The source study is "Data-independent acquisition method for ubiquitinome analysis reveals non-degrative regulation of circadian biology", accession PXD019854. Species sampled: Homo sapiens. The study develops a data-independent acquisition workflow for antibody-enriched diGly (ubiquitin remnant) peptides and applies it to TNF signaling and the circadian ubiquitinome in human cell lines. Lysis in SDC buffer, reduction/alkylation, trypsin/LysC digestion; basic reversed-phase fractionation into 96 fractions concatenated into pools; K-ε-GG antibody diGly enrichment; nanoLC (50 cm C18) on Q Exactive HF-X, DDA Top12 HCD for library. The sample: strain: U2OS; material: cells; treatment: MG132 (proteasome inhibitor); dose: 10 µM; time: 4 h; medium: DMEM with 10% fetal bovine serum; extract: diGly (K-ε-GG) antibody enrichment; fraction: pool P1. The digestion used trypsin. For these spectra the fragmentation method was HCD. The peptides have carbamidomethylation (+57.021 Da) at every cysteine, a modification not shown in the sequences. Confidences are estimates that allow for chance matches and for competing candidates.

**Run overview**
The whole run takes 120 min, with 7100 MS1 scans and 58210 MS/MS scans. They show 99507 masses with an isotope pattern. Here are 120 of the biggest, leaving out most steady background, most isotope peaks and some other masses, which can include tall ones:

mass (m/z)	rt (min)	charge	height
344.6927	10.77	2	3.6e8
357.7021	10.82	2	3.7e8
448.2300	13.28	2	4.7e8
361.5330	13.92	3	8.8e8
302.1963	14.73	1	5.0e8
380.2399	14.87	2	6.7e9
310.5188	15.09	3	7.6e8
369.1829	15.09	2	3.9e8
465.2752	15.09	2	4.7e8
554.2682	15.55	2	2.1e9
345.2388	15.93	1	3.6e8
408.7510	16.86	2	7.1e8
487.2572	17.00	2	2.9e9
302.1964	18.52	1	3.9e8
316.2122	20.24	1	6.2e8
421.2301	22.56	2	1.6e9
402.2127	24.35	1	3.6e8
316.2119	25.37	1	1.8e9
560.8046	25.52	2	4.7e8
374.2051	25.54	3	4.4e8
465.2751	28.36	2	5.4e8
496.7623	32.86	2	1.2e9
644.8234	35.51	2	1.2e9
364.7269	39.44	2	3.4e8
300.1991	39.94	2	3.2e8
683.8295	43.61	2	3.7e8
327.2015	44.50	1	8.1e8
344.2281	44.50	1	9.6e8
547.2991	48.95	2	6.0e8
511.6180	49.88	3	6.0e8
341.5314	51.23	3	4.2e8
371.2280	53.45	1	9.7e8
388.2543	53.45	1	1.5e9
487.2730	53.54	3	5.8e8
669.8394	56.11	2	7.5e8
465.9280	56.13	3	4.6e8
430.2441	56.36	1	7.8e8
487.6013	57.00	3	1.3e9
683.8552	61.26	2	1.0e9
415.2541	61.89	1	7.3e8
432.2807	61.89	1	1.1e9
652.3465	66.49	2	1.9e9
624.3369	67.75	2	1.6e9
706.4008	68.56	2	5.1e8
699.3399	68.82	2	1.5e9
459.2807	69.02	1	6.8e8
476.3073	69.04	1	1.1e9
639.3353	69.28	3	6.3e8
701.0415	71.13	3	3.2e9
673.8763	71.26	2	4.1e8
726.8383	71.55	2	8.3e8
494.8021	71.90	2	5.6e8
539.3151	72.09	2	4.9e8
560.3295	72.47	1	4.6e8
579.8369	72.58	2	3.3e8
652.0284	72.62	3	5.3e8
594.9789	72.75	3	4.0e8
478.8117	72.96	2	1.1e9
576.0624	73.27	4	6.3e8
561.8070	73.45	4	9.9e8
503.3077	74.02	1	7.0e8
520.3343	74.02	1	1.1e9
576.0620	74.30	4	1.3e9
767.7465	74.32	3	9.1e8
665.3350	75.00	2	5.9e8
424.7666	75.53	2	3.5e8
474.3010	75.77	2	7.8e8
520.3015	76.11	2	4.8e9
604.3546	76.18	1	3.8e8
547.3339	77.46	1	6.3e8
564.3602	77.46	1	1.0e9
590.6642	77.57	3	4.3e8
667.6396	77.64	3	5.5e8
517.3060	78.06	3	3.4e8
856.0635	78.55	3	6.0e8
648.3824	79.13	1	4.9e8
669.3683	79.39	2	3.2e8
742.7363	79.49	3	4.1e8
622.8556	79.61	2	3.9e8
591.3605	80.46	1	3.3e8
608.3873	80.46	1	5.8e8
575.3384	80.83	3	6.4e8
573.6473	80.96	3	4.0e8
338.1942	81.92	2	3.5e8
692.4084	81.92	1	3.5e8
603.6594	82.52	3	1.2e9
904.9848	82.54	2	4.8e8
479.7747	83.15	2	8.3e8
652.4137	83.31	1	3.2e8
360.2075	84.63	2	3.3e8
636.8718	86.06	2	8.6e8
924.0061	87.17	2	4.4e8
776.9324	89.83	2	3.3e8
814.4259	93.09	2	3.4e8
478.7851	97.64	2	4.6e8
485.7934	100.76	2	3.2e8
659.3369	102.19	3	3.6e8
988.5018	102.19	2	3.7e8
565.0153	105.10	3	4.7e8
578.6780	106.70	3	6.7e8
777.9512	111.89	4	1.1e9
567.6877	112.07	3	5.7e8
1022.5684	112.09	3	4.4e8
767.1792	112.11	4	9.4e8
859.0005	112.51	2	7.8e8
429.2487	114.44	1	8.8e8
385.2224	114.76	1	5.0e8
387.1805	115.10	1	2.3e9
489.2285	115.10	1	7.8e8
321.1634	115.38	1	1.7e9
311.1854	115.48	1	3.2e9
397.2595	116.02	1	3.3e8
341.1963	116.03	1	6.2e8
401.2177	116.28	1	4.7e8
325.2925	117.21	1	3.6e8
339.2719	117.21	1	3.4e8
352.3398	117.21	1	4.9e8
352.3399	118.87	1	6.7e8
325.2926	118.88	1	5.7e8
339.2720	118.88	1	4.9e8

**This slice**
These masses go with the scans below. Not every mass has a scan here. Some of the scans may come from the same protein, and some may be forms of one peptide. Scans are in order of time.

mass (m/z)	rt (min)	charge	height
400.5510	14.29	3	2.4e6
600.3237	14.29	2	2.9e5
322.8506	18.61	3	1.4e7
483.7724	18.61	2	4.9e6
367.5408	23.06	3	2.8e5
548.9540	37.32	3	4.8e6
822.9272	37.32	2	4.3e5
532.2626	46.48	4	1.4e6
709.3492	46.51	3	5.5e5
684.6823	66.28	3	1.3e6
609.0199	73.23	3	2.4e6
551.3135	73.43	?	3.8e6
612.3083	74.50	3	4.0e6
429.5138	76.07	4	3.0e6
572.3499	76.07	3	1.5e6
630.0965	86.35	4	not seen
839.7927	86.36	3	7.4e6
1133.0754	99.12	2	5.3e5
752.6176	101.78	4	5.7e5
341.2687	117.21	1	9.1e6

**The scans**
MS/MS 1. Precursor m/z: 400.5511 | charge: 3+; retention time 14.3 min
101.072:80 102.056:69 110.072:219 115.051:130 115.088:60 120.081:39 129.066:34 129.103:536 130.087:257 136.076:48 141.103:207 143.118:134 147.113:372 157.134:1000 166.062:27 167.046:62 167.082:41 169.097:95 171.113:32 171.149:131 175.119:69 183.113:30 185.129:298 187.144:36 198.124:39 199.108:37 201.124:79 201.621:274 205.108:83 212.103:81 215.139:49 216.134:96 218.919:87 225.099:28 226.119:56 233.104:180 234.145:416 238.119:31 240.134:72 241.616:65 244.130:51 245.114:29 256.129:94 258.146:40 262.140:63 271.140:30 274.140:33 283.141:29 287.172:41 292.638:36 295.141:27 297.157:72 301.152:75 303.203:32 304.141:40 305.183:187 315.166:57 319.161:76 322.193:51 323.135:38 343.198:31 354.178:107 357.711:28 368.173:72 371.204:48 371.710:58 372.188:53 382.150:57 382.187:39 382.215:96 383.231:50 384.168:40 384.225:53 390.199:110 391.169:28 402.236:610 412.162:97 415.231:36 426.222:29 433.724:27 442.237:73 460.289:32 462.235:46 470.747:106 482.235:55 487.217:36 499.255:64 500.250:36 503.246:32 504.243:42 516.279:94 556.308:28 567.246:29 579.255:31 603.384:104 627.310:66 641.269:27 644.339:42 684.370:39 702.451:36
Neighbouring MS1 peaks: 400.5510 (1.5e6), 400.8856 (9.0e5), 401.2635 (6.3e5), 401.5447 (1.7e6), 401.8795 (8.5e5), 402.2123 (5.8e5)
Match: ALEK(+114.04)QNPASK [secure, 99%]
Identified fragments:
y1 +K 147.113
y2 +S 234.145
y3 +A 305.183
y4 +P 402.236
y4^2+ 201.621
y5 +N 516.279
y6 +Q 644.339
b2 +AL 185.129
b4 +EK(+114.04) 556.308
b5 +Q 684.370
y1-H2O 129.103
y1-NH3 130.087
y2-H2O 216.134
y3-H2O 287.172
y4-H2O 384.225
y5-NH3 499.255
y6-NH3 627.310
a2 157.134
internal PA-CO 141.103
internal PA 169.097
internal NP 212.103
internal PAS-H2O 238.119
internal PAS 256.129
internal NPA 283.141
internal EK(+114.04)-H2O 354.178
internal K(+114.04)Q 371.204
internal EK(+114.04) 372.188
internal EK(+114.04)Q-H2O 482.235
internal EK(+114.04)Q 500.250
imm Q 101.072
imm E 102.056

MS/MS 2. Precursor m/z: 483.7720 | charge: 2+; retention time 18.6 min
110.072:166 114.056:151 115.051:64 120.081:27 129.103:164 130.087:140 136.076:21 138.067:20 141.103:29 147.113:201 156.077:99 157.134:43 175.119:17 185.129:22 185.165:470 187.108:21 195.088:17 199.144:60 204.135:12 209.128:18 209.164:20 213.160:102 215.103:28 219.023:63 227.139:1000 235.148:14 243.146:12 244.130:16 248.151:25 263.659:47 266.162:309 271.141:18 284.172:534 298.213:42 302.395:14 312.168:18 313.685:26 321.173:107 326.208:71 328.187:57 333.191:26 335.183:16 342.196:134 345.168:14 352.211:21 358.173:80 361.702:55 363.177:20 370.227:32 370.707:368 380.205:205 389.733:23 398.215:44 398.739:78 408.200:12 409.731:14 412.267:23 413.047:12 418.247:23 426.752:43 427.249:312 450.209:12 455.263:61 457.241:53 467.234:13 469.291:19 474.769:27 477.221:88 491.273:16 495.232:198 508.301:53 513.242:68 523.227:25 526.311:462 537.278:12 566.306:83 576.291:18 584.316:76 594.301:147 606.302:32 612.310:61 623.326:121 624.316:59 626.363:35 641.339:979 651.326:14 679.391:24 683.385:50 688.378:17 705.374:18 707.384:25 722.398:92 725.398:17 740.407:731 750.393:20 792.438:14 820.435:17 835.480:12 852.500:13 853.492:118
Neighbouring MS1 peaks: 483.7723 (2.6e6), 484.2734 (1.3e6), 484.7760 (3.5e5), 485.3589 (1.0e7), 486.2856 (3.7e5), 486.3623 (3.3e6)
Match: (+42.01)-ALVDK(+114.04)HK [secure, 99%]
Identified fragments:
y1 +K 147.113
y2 +H 284.172
y3 +K(+114.04) 526.311
y4 +D 641.339
y4^2+ 321.173
y5 +V 740.407
y5^2+ 370.707
y6 +L 853.492
y6^2+ 427.249
b1 +(+42.01)-A 114.056
b2 +L 227.139
b3 +V 326.208
b6 +DK(+114.04)H 820.435
y1-H2O 129.103
y1-NH3 130.087
y2-H2O 266.162
y3-H2O 508.301
y4-H2O 623.326
y4-NH3 624.316
y4-H2O^2+ 312.168
y5-H2O 722.398
y5-H2O^2+ 361.702
y6-H2O 835.480
y6-H2O^2+ 418.247
b2-H2O 209.128
a2 199.144
a3 298.213
a6 792.438
precursor-H2O^2+ 474.769
internal LV-CO 185.165
internal VD-CO 187.108
internal LV 213.160
internal VD 215.103
internal LVD 328.187
internal K(+114.04)H-CO 352.211
internal DK(+114.04) 358.173
internal K(+114.04)H 380.205
internal VDK(+114.04) 457.241
internal DK(+114.04)H 495.232
internal VDK(+114.04)H 594.301
imm H 110.072

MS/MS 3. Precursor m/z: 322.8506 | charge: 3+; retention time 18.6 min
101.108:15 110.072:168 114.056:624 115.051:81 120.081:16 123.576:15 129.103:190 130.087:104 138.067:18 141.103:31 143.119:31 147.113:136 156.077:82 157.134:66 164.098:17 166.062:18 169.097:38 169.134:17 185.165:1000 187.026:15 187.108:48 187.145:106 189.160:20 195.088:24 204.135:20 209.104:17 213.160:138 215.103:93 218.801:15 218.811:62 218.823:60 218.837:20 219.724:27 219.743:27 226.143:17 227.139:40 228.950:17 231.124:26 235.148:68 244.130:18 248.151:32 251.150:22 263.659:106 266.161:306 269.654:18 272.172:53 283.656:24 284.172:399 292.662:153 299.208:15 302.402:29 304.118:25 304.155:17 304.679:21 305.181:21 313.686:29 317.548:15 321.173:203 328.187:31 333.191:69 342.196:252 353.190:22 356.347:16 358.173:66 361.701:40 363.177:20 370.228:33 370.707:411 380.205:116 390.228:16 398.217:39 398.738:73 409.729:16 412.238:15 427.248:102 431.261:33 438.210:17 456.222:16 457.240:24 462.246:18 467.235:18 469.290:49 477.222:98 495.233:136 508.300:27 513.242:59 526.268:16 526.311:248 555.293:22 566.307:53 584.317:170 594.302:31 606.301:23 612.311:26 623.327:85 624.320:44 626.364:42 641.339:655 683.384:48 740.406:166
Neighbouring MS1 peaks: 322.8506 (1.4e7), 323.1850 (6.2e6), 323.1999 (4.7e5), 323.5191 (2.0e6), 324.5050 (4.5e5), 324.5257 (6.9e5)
Same neutral mass as scan 2, at another charge and at about the same time. Recurring here: that scan's y1, y2, y3, y4, y4^2+, y5, y5^2+ and y6^2+.
Match: (+42.01)-ALVDK(+114.04)HK [secure, 99%]
Identified fragments:
y1 +K 147.113
y2 +H 284.172
y3 +K(+114.04) 526.311
y3^2+ 263.659
y4 +D 641.339
y4^2+ 321.173
y5 +V 740.406
y5^2+ 370.707
y6^2+ +L 427.248
b1 +(+42.01)-A 114.056
b2 +L 227.139
y1-H2O 129.103
y1-NH3 130.087
y2-H2O 266.161
y3-H2O 508.300
y4-H2O 623.327
y5-H2O^2+ 361.701
internal LV-CO 185.165
internal VD-CO 187.108
internal LV 213.160
internal VD 215.103
internal LVD 328.187
internal DK(+114.04) 358.173
internal K(+114.04)H 380.205
internal VDK(+114.04) 457.240
internal DK(+114.04)H 495.233
internal VDK(+114.04)H 594.302
imm K 101.108
imm H 110.072

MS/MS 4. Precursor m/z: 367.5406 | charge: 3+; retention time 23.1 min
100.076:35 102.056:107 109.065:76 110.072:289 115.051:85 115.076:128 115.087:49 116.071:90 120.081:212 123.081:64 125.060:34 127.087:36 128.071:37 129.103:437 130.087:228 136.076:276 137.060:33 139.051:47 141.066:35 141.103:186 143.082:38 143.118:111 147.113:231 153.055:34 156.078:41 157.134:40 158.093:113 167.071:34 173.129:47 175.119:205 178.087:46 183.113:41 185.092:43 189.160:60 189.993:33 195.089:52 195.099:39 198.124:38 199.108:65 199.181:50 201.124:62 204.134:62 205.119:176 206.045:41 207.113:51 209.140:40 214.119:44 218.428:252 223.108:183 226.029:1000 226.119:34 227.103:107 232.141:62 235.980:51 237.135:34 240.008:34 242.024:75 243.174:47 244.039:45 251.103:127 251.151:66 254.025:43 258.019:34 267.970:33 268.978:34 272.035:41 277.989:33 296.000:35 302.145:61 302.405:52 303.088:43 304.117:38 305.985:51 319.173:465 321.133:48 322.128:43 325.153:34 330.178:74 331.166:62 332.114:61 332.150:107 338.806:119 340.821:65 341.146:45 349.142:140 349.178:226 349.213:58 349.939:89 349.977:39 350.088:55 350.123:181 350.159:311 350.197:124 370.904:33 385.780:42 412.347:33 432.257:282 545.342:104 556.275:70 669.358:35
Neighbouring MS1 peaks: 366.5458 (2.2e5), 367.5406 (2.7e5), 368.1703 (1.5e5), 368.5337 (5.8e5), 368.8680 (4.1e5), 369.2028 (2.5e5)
Match: K(+114.04)SPEIISGR [secure, 99%]
Identified fragments:
y1 +R 175.119
y2 +G 232.141
y3 +S 319.173
y4 +I 432.257
y5 +I 545.342
b2 +K(+114.04)S 330.178
b3^2+ +P 214.119
b4 +E 556.275
b5 +I 669.358
y1-NH3 158.093
y3-NH3 302.145
imm E 102.056

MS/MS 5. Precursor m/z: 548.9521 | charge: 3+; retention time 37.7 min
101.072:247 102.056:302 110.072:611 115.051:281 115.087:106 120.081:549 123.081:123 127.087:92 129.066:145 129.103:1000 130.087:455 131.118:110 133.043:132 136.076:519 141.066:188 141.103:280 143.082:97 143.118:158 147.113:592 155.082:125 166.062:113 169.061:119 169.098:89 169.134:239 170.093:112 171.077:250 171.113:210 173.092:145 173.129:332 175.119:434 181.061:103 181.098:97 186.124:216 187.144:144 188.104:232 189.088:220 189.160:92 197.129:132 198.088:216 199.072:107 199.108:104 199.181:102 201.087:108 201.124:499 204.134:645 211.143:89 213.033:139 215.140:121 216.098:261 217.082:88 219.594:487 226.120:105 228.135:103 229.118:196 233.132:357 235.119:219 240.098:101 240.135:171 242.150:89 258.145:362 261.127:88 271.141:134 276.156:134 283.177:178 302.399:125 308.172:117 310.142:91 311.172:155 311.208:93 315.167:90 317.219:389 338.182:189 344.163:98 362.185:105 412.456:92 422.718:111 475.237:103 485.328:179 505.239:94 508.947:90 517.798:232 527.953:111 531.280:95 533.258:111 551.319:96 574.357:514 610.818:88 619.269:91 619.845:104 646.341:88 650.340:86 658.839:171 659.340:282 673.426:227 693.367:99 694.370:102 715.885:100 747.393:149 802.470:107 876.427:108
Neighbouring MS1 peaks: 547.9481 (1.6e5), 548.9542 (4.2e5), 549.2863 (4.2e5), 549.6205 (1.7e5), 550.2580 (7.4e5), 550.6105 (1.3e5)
Match: NTLPTK(+114.04)ETIEQEK [secure, 99%]
Identified fragments:
y1 +K 147.113
y2 +E 276.156
y4 +EQ 533.258
y5 +I 646.341
y6 +T 747.393
y7 +E 876.427
y10^2+ +PTK(+114.04) 658.839
b2 +NT 216.098
y1-H2O 129.103
y1-NH3 130.087
y2-H2O 258.145
b2-H2O 198.088
b2-NH3 199.072
b3-H2O 311.172
a2 188.104
imm Q 101.072
imm E 102.056

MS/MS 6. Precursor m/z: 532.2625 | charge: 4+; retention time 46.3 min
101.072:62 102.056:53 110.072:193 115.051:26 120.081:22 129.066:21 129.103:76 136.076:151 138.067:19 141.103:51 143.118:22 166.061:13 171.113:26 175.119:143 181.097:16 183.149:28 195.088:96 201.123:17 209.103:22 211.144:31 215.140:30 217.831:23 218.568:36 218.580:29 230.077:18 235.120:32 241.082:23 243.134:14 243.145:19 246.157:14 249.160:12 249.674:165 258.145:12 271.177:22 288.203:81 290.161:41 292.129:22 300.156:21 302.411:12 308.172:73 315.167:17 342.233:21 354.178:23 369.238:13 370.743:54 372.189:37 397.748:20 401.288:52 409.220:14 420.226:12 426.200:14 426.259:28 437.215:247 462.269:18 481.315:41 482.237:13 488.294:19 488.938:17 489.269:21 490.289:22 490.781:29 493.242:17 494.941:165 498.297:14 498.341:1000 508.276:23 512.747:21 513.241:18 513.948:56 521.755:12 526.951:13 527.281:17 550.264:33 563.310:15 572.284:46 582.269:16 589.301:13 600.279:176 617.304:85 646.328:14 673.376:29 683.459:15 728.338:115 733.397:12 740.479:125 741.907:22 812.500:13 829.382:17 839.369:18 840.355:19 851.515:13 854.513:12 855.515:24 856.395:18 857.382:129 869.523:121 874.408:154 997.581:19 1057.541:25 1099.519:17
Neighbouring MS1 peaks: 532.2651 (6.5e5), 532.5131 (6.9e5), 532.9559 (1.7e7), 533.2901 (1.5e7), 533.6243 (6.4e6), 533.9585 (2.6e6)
Match: DNTDLIYPHPNASAEK(+114.04)AR [probable, 90%]
Identified fragments:
y1 +R 175.119
y2 +A 246.157
y3 +K(+114.04) 488.294
y9 1057.541
y11^2+ +PH 646.328
b2 +DN 230.077
imm E 102.056
imm H 110.072
imm Y 136.076

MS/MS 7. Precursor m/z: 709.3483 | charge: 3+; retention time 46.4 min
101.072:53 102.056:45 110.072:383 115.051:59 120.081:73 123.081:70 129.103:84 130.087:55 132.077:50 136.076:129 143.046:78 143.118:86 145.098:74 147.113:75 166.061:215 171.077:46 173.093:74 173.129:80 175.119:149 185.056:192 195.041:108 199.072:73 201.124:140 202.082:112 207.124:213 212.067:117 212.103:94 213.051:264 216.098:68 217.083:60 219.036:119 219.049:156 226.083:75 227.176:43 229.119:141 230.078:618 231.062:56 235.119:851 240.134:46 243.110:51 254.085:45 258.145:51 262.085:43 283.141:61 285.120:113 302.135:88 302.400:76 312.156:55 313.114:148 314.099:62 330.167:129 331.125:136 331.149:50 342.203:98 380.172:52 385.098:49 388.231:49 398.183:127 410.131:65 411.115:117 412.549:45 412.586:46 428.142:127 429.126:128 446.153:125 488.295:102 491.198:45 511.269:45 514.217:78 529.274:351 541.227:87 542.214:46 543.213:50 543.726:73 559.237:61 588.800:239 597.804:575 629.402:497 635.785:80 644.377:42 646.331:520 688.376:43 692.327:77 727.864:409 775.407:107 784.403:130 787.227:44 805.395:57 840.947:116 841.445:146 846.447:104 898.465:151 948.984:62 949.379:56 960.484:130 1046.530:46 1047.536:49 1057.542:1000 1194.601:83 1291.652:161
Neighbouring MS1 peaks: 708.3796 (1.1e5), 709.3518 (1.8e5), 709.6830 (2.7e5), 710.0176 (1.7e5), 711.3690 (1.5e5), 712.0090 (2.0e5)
Same neutral mass as scan 6, in a different charge state and at about the same time. Recurring here: that scan's b2, y1, y3, y9 and y11^2+.
Match: DNTDLIYPHPNASAEK(+114.04)AR [secure, 99%]
Identified fragments:
y1 +R 175.119
y3 +K(+114.04)A 488.295
y5 +AE 688.376
y6 +S 775.407
y7 +A 846.447
y8 +N 960.484
y9 +P 1057.542
y9^2+ 529.274
y10 +H 1194.601
y10^2+ 597.804
y11 +P 1291.652
y11^2+ 646.331
y12^2+ +Y 727.864
y13^2+ +I 784.403
y14^2+ +L 840.947
y15^2+ +D 898.465
y16^2+ +T 948.984
b2 +DN 230.078
b3 +T 331.125
b4 +D 446.153
b5 +L 559.237
y10-H2O^2+ 588.800
b2-H2O 212.067
b2-NH3 213.051
b3-H2O 313.114
b3-NH3 314.099
b4-H2O 428.142
b4-NH3 429.126
b5-H2O 541.227
b5-NH3 542.214
a2 202.082
internal TD-H2O 199.072
internal DL-CO 201.124
internal PH-CO 207.124
internal PN 212.103
internal NT 216.098
internal TD 217.083
internal LI 227.176
internal DL 229.119
internal PH 235.119
internal PNA 283.141
internal TDL-H2O 312.156
internal TDL 330.167
internal DLI 342.203
internal YPH 398.183
internal IYPH 511.269
imm E 102.056
imm H 110.072
imm Y 136.076
y14^2+ M+1 841.445

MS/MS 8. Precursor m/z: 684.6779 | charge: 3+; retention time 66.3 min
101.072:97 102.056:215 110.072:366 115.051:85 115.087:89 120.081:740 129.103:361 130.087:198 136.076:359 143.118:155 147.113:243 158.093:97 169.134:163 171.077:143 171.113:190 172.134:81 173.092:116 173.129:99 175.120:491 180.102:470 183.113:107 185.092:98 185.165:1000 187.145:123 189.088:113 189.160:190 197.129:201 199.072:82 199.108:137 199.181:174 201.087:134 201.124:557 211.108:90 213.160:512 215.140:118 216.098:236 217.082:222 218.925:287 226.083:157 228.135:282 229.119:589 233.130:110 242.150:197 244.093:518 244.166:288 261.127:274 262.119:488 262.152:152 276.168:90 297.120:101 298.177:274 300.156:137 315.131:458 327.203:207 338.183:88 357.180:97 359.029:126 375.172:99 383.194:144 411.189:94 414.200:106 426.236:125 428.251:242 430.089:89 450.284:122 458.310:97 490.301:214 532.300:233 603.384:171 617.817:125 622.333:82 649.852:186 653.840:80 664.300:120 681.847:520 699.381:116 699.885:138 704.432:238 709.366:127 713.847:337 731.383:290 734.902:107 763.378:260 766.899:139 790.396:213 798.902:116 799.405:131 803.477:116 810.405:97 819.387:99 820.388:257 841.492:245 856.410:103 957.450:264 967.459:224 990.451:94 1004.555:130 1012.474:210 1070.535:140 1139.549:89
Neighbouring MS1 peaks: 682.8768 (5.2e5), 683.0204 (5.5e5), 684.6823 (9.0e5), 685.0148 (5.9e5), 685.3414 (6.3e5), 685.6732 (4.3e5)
Match: VLNEAVGAM(+15.99)M(+15.99)YHTITLTR [secure, 99%]
Identified fragments:
y1 +R 175.120
y2 +T 276.168
y4 +TL 490.301
y5 +I 603.384
y6 +T 704.432
y7 +H 841.492
y8 +Y 1004.555
y12^2+ 713.847
y13^2+ +V 763.378
y14^2+ +A 798.902
b2 +VL 213.160
b3 +N 327.203
y1-NH3 158.093
y12-CH4SO^2+ 681.847
y13-CH4SO^2+ 731.383
y14-CH4SO^2+ 766.899
a2 185.165
internal AVG 228.135
internal NEA-H2O 297.120
internal EAV 300.156
internal NEA 315.131
internal LNE 357.180
internal VGAM(+15.99) 375.172
internal NEAV 414.200
imm E 102.056
imm H 110.072
imm Y 136.076
y14^2+ M+1 799.405

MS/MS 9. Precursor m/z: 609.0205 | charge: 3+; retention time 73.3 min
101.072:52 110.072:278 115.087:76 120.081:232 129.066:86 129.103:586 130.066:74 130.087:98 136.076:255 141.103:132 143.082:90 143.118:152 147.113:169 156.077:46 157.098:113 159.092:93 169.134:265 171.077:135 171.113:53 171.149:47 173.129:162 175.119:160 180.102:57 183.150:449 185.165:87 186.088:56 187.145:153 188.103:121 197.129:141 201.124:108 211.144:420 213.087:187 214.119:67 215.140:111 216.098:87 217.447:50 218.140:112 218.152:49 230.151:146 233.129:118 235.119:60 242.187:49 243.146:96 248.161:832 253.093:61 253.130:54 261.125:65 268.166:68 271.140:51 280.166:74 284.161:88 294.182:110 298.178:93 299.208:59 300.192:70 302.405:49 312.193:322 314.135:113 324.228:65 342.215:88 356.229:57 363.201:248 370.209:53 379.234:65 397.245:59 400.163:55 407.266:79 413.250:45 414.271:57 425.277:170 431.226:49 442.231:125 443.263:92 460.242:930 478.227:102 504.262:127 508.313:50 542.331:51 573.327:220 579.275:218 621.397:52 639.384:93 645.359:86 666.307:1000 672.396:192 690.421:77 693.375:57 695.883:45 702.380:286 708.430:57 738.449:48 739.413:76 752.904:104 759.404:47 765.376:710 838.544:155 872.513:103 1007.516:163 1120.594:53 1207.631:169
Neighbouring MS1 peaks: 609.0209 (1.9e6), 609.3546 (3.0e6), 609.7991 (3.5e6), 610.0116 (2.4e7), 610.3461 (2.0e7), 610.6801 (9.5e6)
Match: GVGIK(+114.04)STPVTVVLPDTK [secure, 99%]
Identified fragments:
y1 +K 147.113
y2 +T 248.161
y4 +PD 460.242
y5 +L 573.327
y6 +V 672.396
y8 +TV 872.513
b2 +GV 157.098
b3 +G 214.119
y1-NH3 130.087
y2-H2O 230.151
y4-H2O 442.231
b7-H2O 739.413
b7-H2O^2+ 370.209
a2 129.103
internal TPV-H2O 280.166
internal TPV 298.178
internal VTV 300.192
internal PDT 314.135
internal PVTV 397.245
internal GIK(+114.04) 413.250
internal K(+114.04)ST 431.226
internal IK(+114.04)S 443.263

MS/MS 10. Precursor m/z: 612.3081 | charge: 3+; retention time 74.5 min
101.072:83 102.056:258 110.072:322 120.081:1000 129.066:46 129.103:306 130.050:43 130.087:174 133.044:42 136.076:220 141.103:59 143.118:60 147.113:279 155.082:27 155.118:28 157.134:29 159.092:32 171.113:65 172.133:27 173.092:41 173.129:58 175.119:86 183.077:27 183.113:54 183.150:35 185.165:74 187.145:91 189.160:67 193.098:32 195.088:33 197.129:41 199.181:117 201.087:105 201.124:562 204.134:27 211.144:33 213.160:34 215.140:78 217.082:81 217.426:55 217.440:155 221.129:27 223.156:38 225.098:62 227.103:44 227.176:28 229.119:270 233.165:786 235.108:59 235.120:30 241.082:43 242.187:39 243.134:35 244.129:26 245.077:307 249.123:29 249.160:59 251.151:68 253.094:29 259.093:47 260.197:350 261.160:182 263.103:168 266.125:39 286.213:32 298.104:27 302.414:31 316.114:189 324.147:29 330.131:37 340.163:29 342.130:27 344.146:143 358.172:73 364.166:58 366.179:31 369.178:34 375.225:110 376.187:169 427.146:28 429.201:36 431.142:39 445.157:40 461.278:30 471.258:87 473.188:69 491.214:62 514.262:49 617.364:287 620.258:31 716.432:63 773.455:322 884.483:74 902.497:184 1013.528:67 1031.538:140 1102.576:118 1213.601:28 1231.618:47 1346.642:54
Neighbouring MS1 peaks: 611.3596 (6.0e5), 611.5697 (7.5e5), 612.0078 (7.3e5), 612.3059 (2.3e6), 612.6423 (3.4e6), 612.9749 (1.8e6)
Match: IFDIDEAEEGVK(+114.04)DLK [secure, 99%]
Identified fragments:
y1 +K 147.113
y2 +L 260.197
y3 +D 375.225
y4 +K(+114.04) 617.364
y5 +V 716.432
y6 +G 773.455
y7 +E 902.497
y8 +E 1031.538
y9 +A 1102.576
y10 +E 1231.618
y11 +D 1346.642
b2 +IF 261.160
b3 +D 376.187
y1-H2O 129.103
y1-NH3 130.087
y2-H2O 242.187
y7-H2O 884.483
y8-H2O 1013.528
y10-H2O 1213.601
b4-H2O 471.258
a2 233.165
internal EA-CO 173.092
internal EA-H2O 183.077
internal EA 201.087
internal DI-CO 201.124
internal DE-CO 217.082
internal DI 229.119
internal FD-CO 235.108
internal EE-H2O 241.082
internal DE 245.077
internal EE 259.093
internal FD 263.103
internal DEA-H2O 298.104
internal DEA 316.114
internal EAE 330.131
internal DID 344.146
internal K(+114.04)D 358.172
internal IDEA 429.201
internal DEAE 445.157
internal DIDE 473.188
internal FDID 491.214
internal GVK(+114.04)D 514.262
imm E 102.056
imm F 120.081

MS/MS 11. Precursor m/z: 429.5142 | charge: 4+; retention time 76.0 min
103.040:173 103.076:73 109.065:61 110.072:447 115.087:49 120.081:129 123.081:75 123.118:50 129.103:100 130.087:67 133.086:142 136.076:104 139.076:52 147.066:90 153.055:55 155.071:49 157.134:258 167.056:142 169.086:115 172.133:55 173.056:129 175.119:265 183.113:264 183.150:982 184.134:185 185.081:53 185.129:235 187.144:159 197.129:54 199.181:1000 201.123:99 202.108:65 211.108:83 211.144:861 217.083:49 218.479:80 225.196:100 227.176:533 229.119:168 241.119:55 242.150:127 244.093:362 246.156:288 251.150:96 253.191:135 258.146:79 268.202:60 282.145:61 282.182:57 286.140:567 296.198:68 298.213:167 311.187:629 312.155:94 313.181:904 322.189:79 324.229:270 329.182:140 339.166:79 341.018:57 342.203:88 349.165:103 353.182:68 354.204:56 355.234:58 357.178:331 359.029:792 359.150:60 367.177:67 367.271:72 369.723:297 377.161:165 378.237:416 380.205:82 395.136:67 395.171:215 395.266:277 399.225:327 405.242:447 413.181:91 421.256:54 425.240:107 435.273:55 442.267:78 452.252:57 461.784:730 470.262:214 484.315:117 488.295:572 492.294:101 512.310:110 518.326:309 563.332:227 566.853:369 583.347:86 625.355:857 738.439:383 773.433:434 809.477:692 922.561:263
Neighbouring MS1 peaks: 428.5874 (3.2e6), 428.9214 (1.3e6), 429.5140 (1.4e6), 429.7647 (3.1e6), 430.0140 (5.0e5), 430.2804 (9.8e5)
Match: LLLDGAPLIAIHK(+114.04)AR [secure, 99%]
Identified fragments:
y1 +R 175.119
y2 +A 246.156
y3 +K(+114.04) 488.295
y4 +H 625.355
y4^2+ 313.181
y5 +I 738.439
y5^2+ 369.723
y6 +A 809.477
y6^2+ 405.242
y7 +I 922.561
y7^2+ 461.784
y8^2+ +L 518.326
y9^2+ +P 566.853
y9^3+ 378.237
b2 +LL 227.176
b5 +LDG 512.310
b6 +A 583.347
a2 199.181
a5 484.315
internal IA-CO 157.134
internal DG 173.056
internal PL-CO 183.150
internal IA 185.129
internal LD-CO 201.123
internal PL 211.144
internal LD 229.119
internal DGA 244.093
internal IH 251.150
internal APL 282.182
internal LDG 286.140
internal LIA 298.213
internal AIH 322.189
internal PLI 324.229
internal LLD 342.203
internal LDGA 357.178
internal HK(+114.04) 380.205
internal APLI 395.266
internal LLDG 399.225
internal IAIH 435.273
imm H 110.072

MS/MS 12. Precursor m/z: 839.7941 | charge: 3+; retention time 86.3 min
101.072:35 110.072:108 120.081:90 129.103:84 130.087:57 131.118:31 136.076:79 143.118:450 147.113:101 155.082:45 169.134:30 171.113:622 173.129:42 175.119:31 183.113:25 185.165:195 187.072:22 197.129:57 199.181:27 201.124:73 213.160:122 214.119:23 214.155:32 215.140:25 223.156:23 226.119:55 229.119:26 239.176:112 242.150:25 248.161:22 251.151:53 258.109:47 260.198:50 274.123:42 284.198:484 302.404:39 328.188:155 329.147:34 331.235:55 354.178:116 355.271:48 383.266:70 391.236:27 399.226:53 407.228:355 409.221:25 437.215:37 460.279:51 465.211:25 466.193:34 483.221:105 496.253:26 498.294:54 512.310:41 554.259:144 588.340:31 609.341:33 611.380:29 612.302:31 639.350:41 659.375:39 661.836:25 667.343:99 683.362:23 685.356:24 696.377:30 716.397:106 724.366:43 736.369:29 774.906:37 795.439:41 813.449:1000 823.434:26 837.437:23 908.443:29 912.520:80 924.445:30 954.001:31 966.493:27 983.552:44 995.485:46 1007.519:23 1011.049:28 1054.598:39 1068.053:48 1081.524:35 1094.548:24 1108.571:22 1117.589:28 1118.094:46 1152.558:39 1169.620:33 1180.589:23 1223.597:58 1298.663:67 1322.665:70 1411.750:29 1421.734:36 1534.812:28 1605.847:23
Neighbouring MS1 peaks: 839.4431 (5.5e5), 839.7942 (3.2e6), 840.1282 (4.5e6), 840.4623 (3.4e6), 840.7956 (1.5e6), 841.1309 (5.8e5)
Match: AVLVDLSGTLHIEDAAVPGAQEALK [secure, 99%]
Identified fragments:
y1 +K 147.113
y2 +L 260.198
y3 +A 331.235
y4 +E 460.279
y5 +Q 588.340
y6 +A 659.375
y7 +G 716.397
y8 +P 813.449
y8^2+ 407.228
y9 +V 912.520
y10 +A 983.552
y11 +A 1054.598
y12 +D 1169.620
y13 +E 1298.663
y14 +I 1411.750
y15^2+ +H 774.906
y19^2+ 954.001
y21^2+ +DL 1068.053
y22^2+ +V 1117.589
b2 +AV 171.113
b3 +L 284.198
b4 +V 383.266
b5 +D 498.294
b6 +L 611.380
b15 1534.812
b16 +A 1605.847
y1-H2O 129.103
y1-NH3 130.087
y8-H2O 795.439
a2 143.118
a4 355.271
internal PG 155.082
internal VP-CO 169.134
internal LS-CO 173.129
internal LS-H2O 183.113
internal VL-CO 185.165
internal DA 187.072
internal VP 197.129
internal LS 201.124
internal VL 213.160
internal TL 215.140
internal LH-CO 223.156
internal PGA 226.119
internal DL 229.119
internal AAV 242.150
internal LH 251.151
internal QE 258.109
internal LVD 328.188
internal AQE 329.147
internal PGAQ 354.178
internal GTLH 409.221
internal PGAQE 483.221
internal PGAQEA 554.259
imm Q 101.072
imm H 110.072
y22^2+ M+1 1118.094

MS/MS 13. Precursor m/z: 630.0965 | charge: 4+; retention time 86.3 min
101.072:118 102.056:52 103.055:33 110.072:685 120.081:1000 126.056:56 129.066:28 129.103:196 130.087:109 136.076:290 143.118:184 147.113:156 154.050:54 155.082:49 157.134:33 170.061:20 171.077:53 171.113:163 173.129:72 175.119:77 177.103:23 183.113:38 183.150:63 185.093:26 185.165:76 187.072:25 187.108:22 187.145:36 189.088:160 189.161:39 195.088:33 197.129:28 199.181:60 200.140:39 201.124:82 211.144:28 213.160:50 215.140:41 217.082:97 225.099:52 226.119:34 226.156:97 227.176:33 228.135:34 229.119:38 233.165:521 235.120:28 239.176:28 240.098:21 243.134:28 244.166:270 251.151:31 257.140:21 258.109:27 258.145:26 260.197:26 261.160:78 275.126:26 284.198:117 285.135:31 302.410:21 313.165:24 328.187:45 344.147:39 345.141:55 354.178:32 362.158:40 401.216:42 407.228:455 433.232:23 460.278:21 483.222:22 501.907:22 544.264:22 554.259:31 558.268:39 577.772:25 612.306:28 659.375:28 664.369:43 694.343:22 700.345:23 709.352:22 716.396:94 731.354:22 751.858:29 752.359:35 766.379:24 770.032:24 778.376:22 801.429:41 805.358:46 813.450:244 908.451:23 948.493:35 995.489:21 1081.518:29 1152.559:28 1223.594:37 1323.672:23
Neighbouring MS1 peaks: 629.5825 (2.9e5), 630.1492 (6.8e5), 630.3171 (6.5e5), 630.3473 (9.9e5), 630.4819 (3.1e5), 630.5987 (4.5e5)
Same neutral mass as scan 12, in a different charge state and at about the same time. Shared peaks include that scan's b3, y1, y2, y4, y6, y7, y8 and y8^2+.
Match: AVLVDLSGTLHIEDAAVPGAQEALK [probable, 90%]
Identified fragments:
y1 +K 147.113
y2 +L 260.197
y4 +EA 460.278
y6 +AQ 659.375
y7 +G 716.396
y8 +P 813.450
y8^2+ 407.228
b2 +AV 171.113
b3 +L 284.198
y1-H2O 129.103
y1-NH3 130.087
a2 143.118
internal PGA 226.119
internal DAA 258.109
internal LSG 258.145
internal LVD 328.187
internal PGAQ 354.178
internal PGAQE 483.222
internal PGAQEA 554.259
imm Q 101.072
imm E 102.056
imm H 110.072

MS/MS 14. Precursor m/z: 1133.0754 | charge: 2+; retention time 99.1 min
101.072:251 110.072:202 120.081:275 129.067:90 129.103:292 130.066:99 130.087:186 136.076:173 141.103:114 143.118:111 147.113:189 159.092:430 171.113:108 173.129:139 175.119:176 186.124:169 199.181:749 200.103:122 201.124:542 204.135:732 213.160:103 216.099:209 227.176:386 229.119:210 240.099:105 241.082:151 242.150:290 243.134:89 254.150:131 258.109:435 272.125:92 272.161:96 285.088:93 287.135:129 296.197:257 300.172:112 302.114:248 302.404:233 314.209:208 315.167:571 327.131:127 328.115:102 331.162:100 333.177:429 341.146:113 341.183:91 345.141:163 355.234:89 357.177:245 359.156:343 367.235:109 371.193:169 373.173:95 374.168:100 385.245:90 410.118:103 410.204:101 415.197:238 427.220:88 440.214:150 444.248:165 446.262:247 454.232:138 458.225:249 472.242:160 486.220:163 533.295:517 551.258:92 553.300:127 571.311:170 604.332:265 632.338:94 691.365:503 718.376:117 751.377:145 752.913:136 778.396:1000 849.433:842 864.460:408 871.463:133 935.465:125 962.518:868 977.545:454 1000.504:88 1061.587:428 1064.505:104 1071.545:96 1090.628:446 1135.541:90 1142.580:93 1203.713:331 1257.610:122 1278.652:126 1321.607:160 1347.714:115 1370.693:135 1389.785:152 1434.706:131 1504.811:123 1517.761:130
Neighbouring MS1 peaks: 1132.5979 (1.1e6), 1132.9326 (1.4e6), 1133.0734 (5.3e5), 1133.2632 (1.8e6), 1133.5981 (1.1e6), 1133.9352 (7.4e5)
Match: ISDGVVLFIDAAEGVM(+15.99)LNTER [probable, 90%]
Identified fragments:
y1 +R 175.119
y5 632.338
y8 +GVM(+15.99) 935.465
y9 +E 1064.505
y10 +A 1135.541
y12 +DA 1321.607
y13 +I 1434.706
b2 +IS 201.124
b4 +DG 373.173
b5 +V 472.242
b6 +V 571.311
y2-NH3 287.135
y8-CH4SO 871.463
y9-CH4SO 1000.504
y10-CH4SO 1071.545
y11-CH4SO 1142.580
y12-CH4SO 1257.610
y13-CH4SO 1370.693
y14-CH4SO 1517.761
b5-H2O 454.232
b6-H2O 553.300
a2 173.129
a5 444.248
imm F 120.081
Likely interfering peptide: IISLADNHILLWDLQESSSQAVLASSASLEGK/3 at m/z 1132.60, with y1 147.113, y2 204.135, b2 227.176, b3 314.209, y3 333.177, y4 446.262, y5 533.295, y6 604.332, y7 691.365, y8 778.396, y9 849.433, b8 864.460, y10 962.518, b9 977.545, y11 1061.587, b10 1090.628, b11 1203.713, y14 1347.714, b12 1389.785, b13 1504.811

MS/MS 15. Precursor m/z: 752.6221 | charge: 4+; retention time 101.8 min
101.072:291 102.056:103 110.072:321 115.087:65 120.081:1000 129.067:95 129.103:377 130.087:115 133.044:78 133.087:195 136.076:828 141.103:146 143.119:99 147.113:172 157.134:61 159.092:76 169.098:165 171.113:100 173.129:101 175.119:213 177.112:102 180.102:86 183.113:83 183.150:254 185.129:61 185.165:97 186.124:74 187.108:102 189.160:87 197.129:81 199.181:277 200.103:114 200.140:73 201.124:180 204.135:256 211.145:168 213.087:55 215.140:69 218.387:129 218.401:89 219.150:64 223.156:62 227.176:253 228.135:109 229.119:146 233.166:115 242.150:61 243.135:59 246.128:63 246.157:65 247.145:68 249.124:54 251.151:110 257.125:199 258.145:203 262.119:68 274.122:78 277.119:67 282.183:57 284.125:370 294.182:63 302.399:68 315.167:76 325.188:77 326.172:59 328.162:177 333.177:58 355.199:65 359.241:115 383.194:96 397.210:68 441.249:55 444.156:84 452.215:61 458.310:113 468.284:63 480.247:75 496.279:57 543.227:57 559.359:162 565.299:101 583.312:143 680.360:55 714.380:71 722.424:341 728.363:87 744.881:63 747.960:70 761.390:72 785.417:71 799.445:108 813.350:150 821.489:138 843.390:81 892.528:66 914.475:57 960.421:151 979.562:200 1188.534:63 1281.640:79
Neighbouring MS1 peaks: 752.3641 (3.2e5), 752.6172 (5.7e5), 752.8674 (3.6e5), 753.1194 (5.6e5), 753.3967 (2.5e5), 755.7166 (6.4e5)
Match: LM(+15.99)EPYYFVEVQAPADCVSAVYTVLAR [secure, 99%]
Identified fragments:
y1 +R 175.119
y2 +A 246.157
y3 +L 359.241
y4 +V 458.310
y5 +T 559.359
y6 +Y 722.424
y7 +V 821.489
y8 +A 892.528
y9 +S 979.562
y14^2+ 761.390
b6 813.350
b7 +F 960.421
b9 +VE 1188.534
b2-CH4SO 197.129
b3-CH4SO 326.172
internal VSA 258.145
internal PAD 284.125
internal PADC 444.156
internal PADCV 543.227
imm Q 101.072
imm E 102.056
imm F 120.081
imm C(cam) 133.044
imm Y 136.076

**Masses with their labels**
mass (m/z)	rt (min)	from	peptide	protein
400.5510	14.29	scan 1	ALEK(+114.04)QNPASK	TBC1D2B
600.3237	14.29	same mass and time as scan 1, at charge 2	ALEK(+114.04)QNPASK	TBC1D2B
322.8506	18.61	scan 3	(+42.01)-ALVDK(+114.04)HK	CTBP2
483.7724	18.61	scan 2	(+42.01)-ALVDK(+114.04)HK	CTBP2
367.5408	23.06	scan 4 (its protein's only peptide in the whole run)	K(+114.04)SPEIISGR	MPC1 (rests on one peptide)
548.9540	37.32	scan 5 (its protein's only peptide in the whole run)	NTLPTK(+114.04)ETIEQEK	TMSB10 (rests on one peptide)
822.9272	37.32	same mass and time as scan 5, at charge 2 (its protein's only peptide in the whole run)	NTLPTK(+114.04)ETIEQEK	TMSB10 (rests on one peptide)
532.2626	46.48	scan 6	DNTDLIYPHPNASAEK(+114.04)AR	TBC1D2B
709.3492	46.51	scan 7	DNTDLIYPHPNASAEK(+114.04)AR	TBC1D2B
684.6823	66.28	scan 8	VLNEAVGAM(+15.99)M(+15.99)YHTITLTR	CTBP2
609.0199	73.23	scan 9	GVGIK(+114.04)STPVTVVLPDTK	EFTUD2
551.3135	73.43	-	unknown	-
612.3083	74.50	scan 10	IFDIDEAEEGVK(+114.04)DLK	EIF2S2
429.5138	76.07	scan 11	LLLDGAPLIAIHK(+114.04)AR	HDHD2
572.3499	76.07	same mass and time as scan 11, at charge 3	LLLDGAPLIAIHK(+114.04)AR	HDHD2
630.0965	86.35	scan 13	AVLVDLSGTLHIEDAAVPGAQEALK	HDHD2
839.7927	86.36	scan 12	AVLVDLSGTLHIEDAAVPGAQEALK	HDHD2
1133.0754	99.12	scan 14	ISDGVVLFIDAAEGVM(+15.99)LNTER	EFTUD2
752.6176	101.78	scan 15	LM(+15.99)EPYYFVEVQAPADCVSAVYTVLAR	EFTUD2
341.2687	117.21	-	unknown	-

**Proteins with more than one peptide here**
- Scans 1, 6 and 7: 2 peptides of TBC1 domain family member 2B (TBC1D2B, Q9UPU7). These scans cover residues 169-186 and 699-708 of its 963 residues.
- Scans 2, 3 and 8: 2 peptides of C-terminal-binding protein 2 (CTBP2, P56545). These scans cover residues 2-8 and 72-89 of its 445 residues.
- Scans 9, 14 and 15: 3 peptides of 116 kDa U5 small nuclear ribonucleoprotein component (EFTUD2, Q15029). These scans cover residues 178-194, 221-241 and 827-852 of its 972 residues.
- Scans 11, 12 and 13: 2 peptides of Haloacid dehalogenase-like hydrolase domain-containing protein 2 (HDHD2, Q9H0R4). These scans cover residues 9-33 and 133-147 of its 259 residues.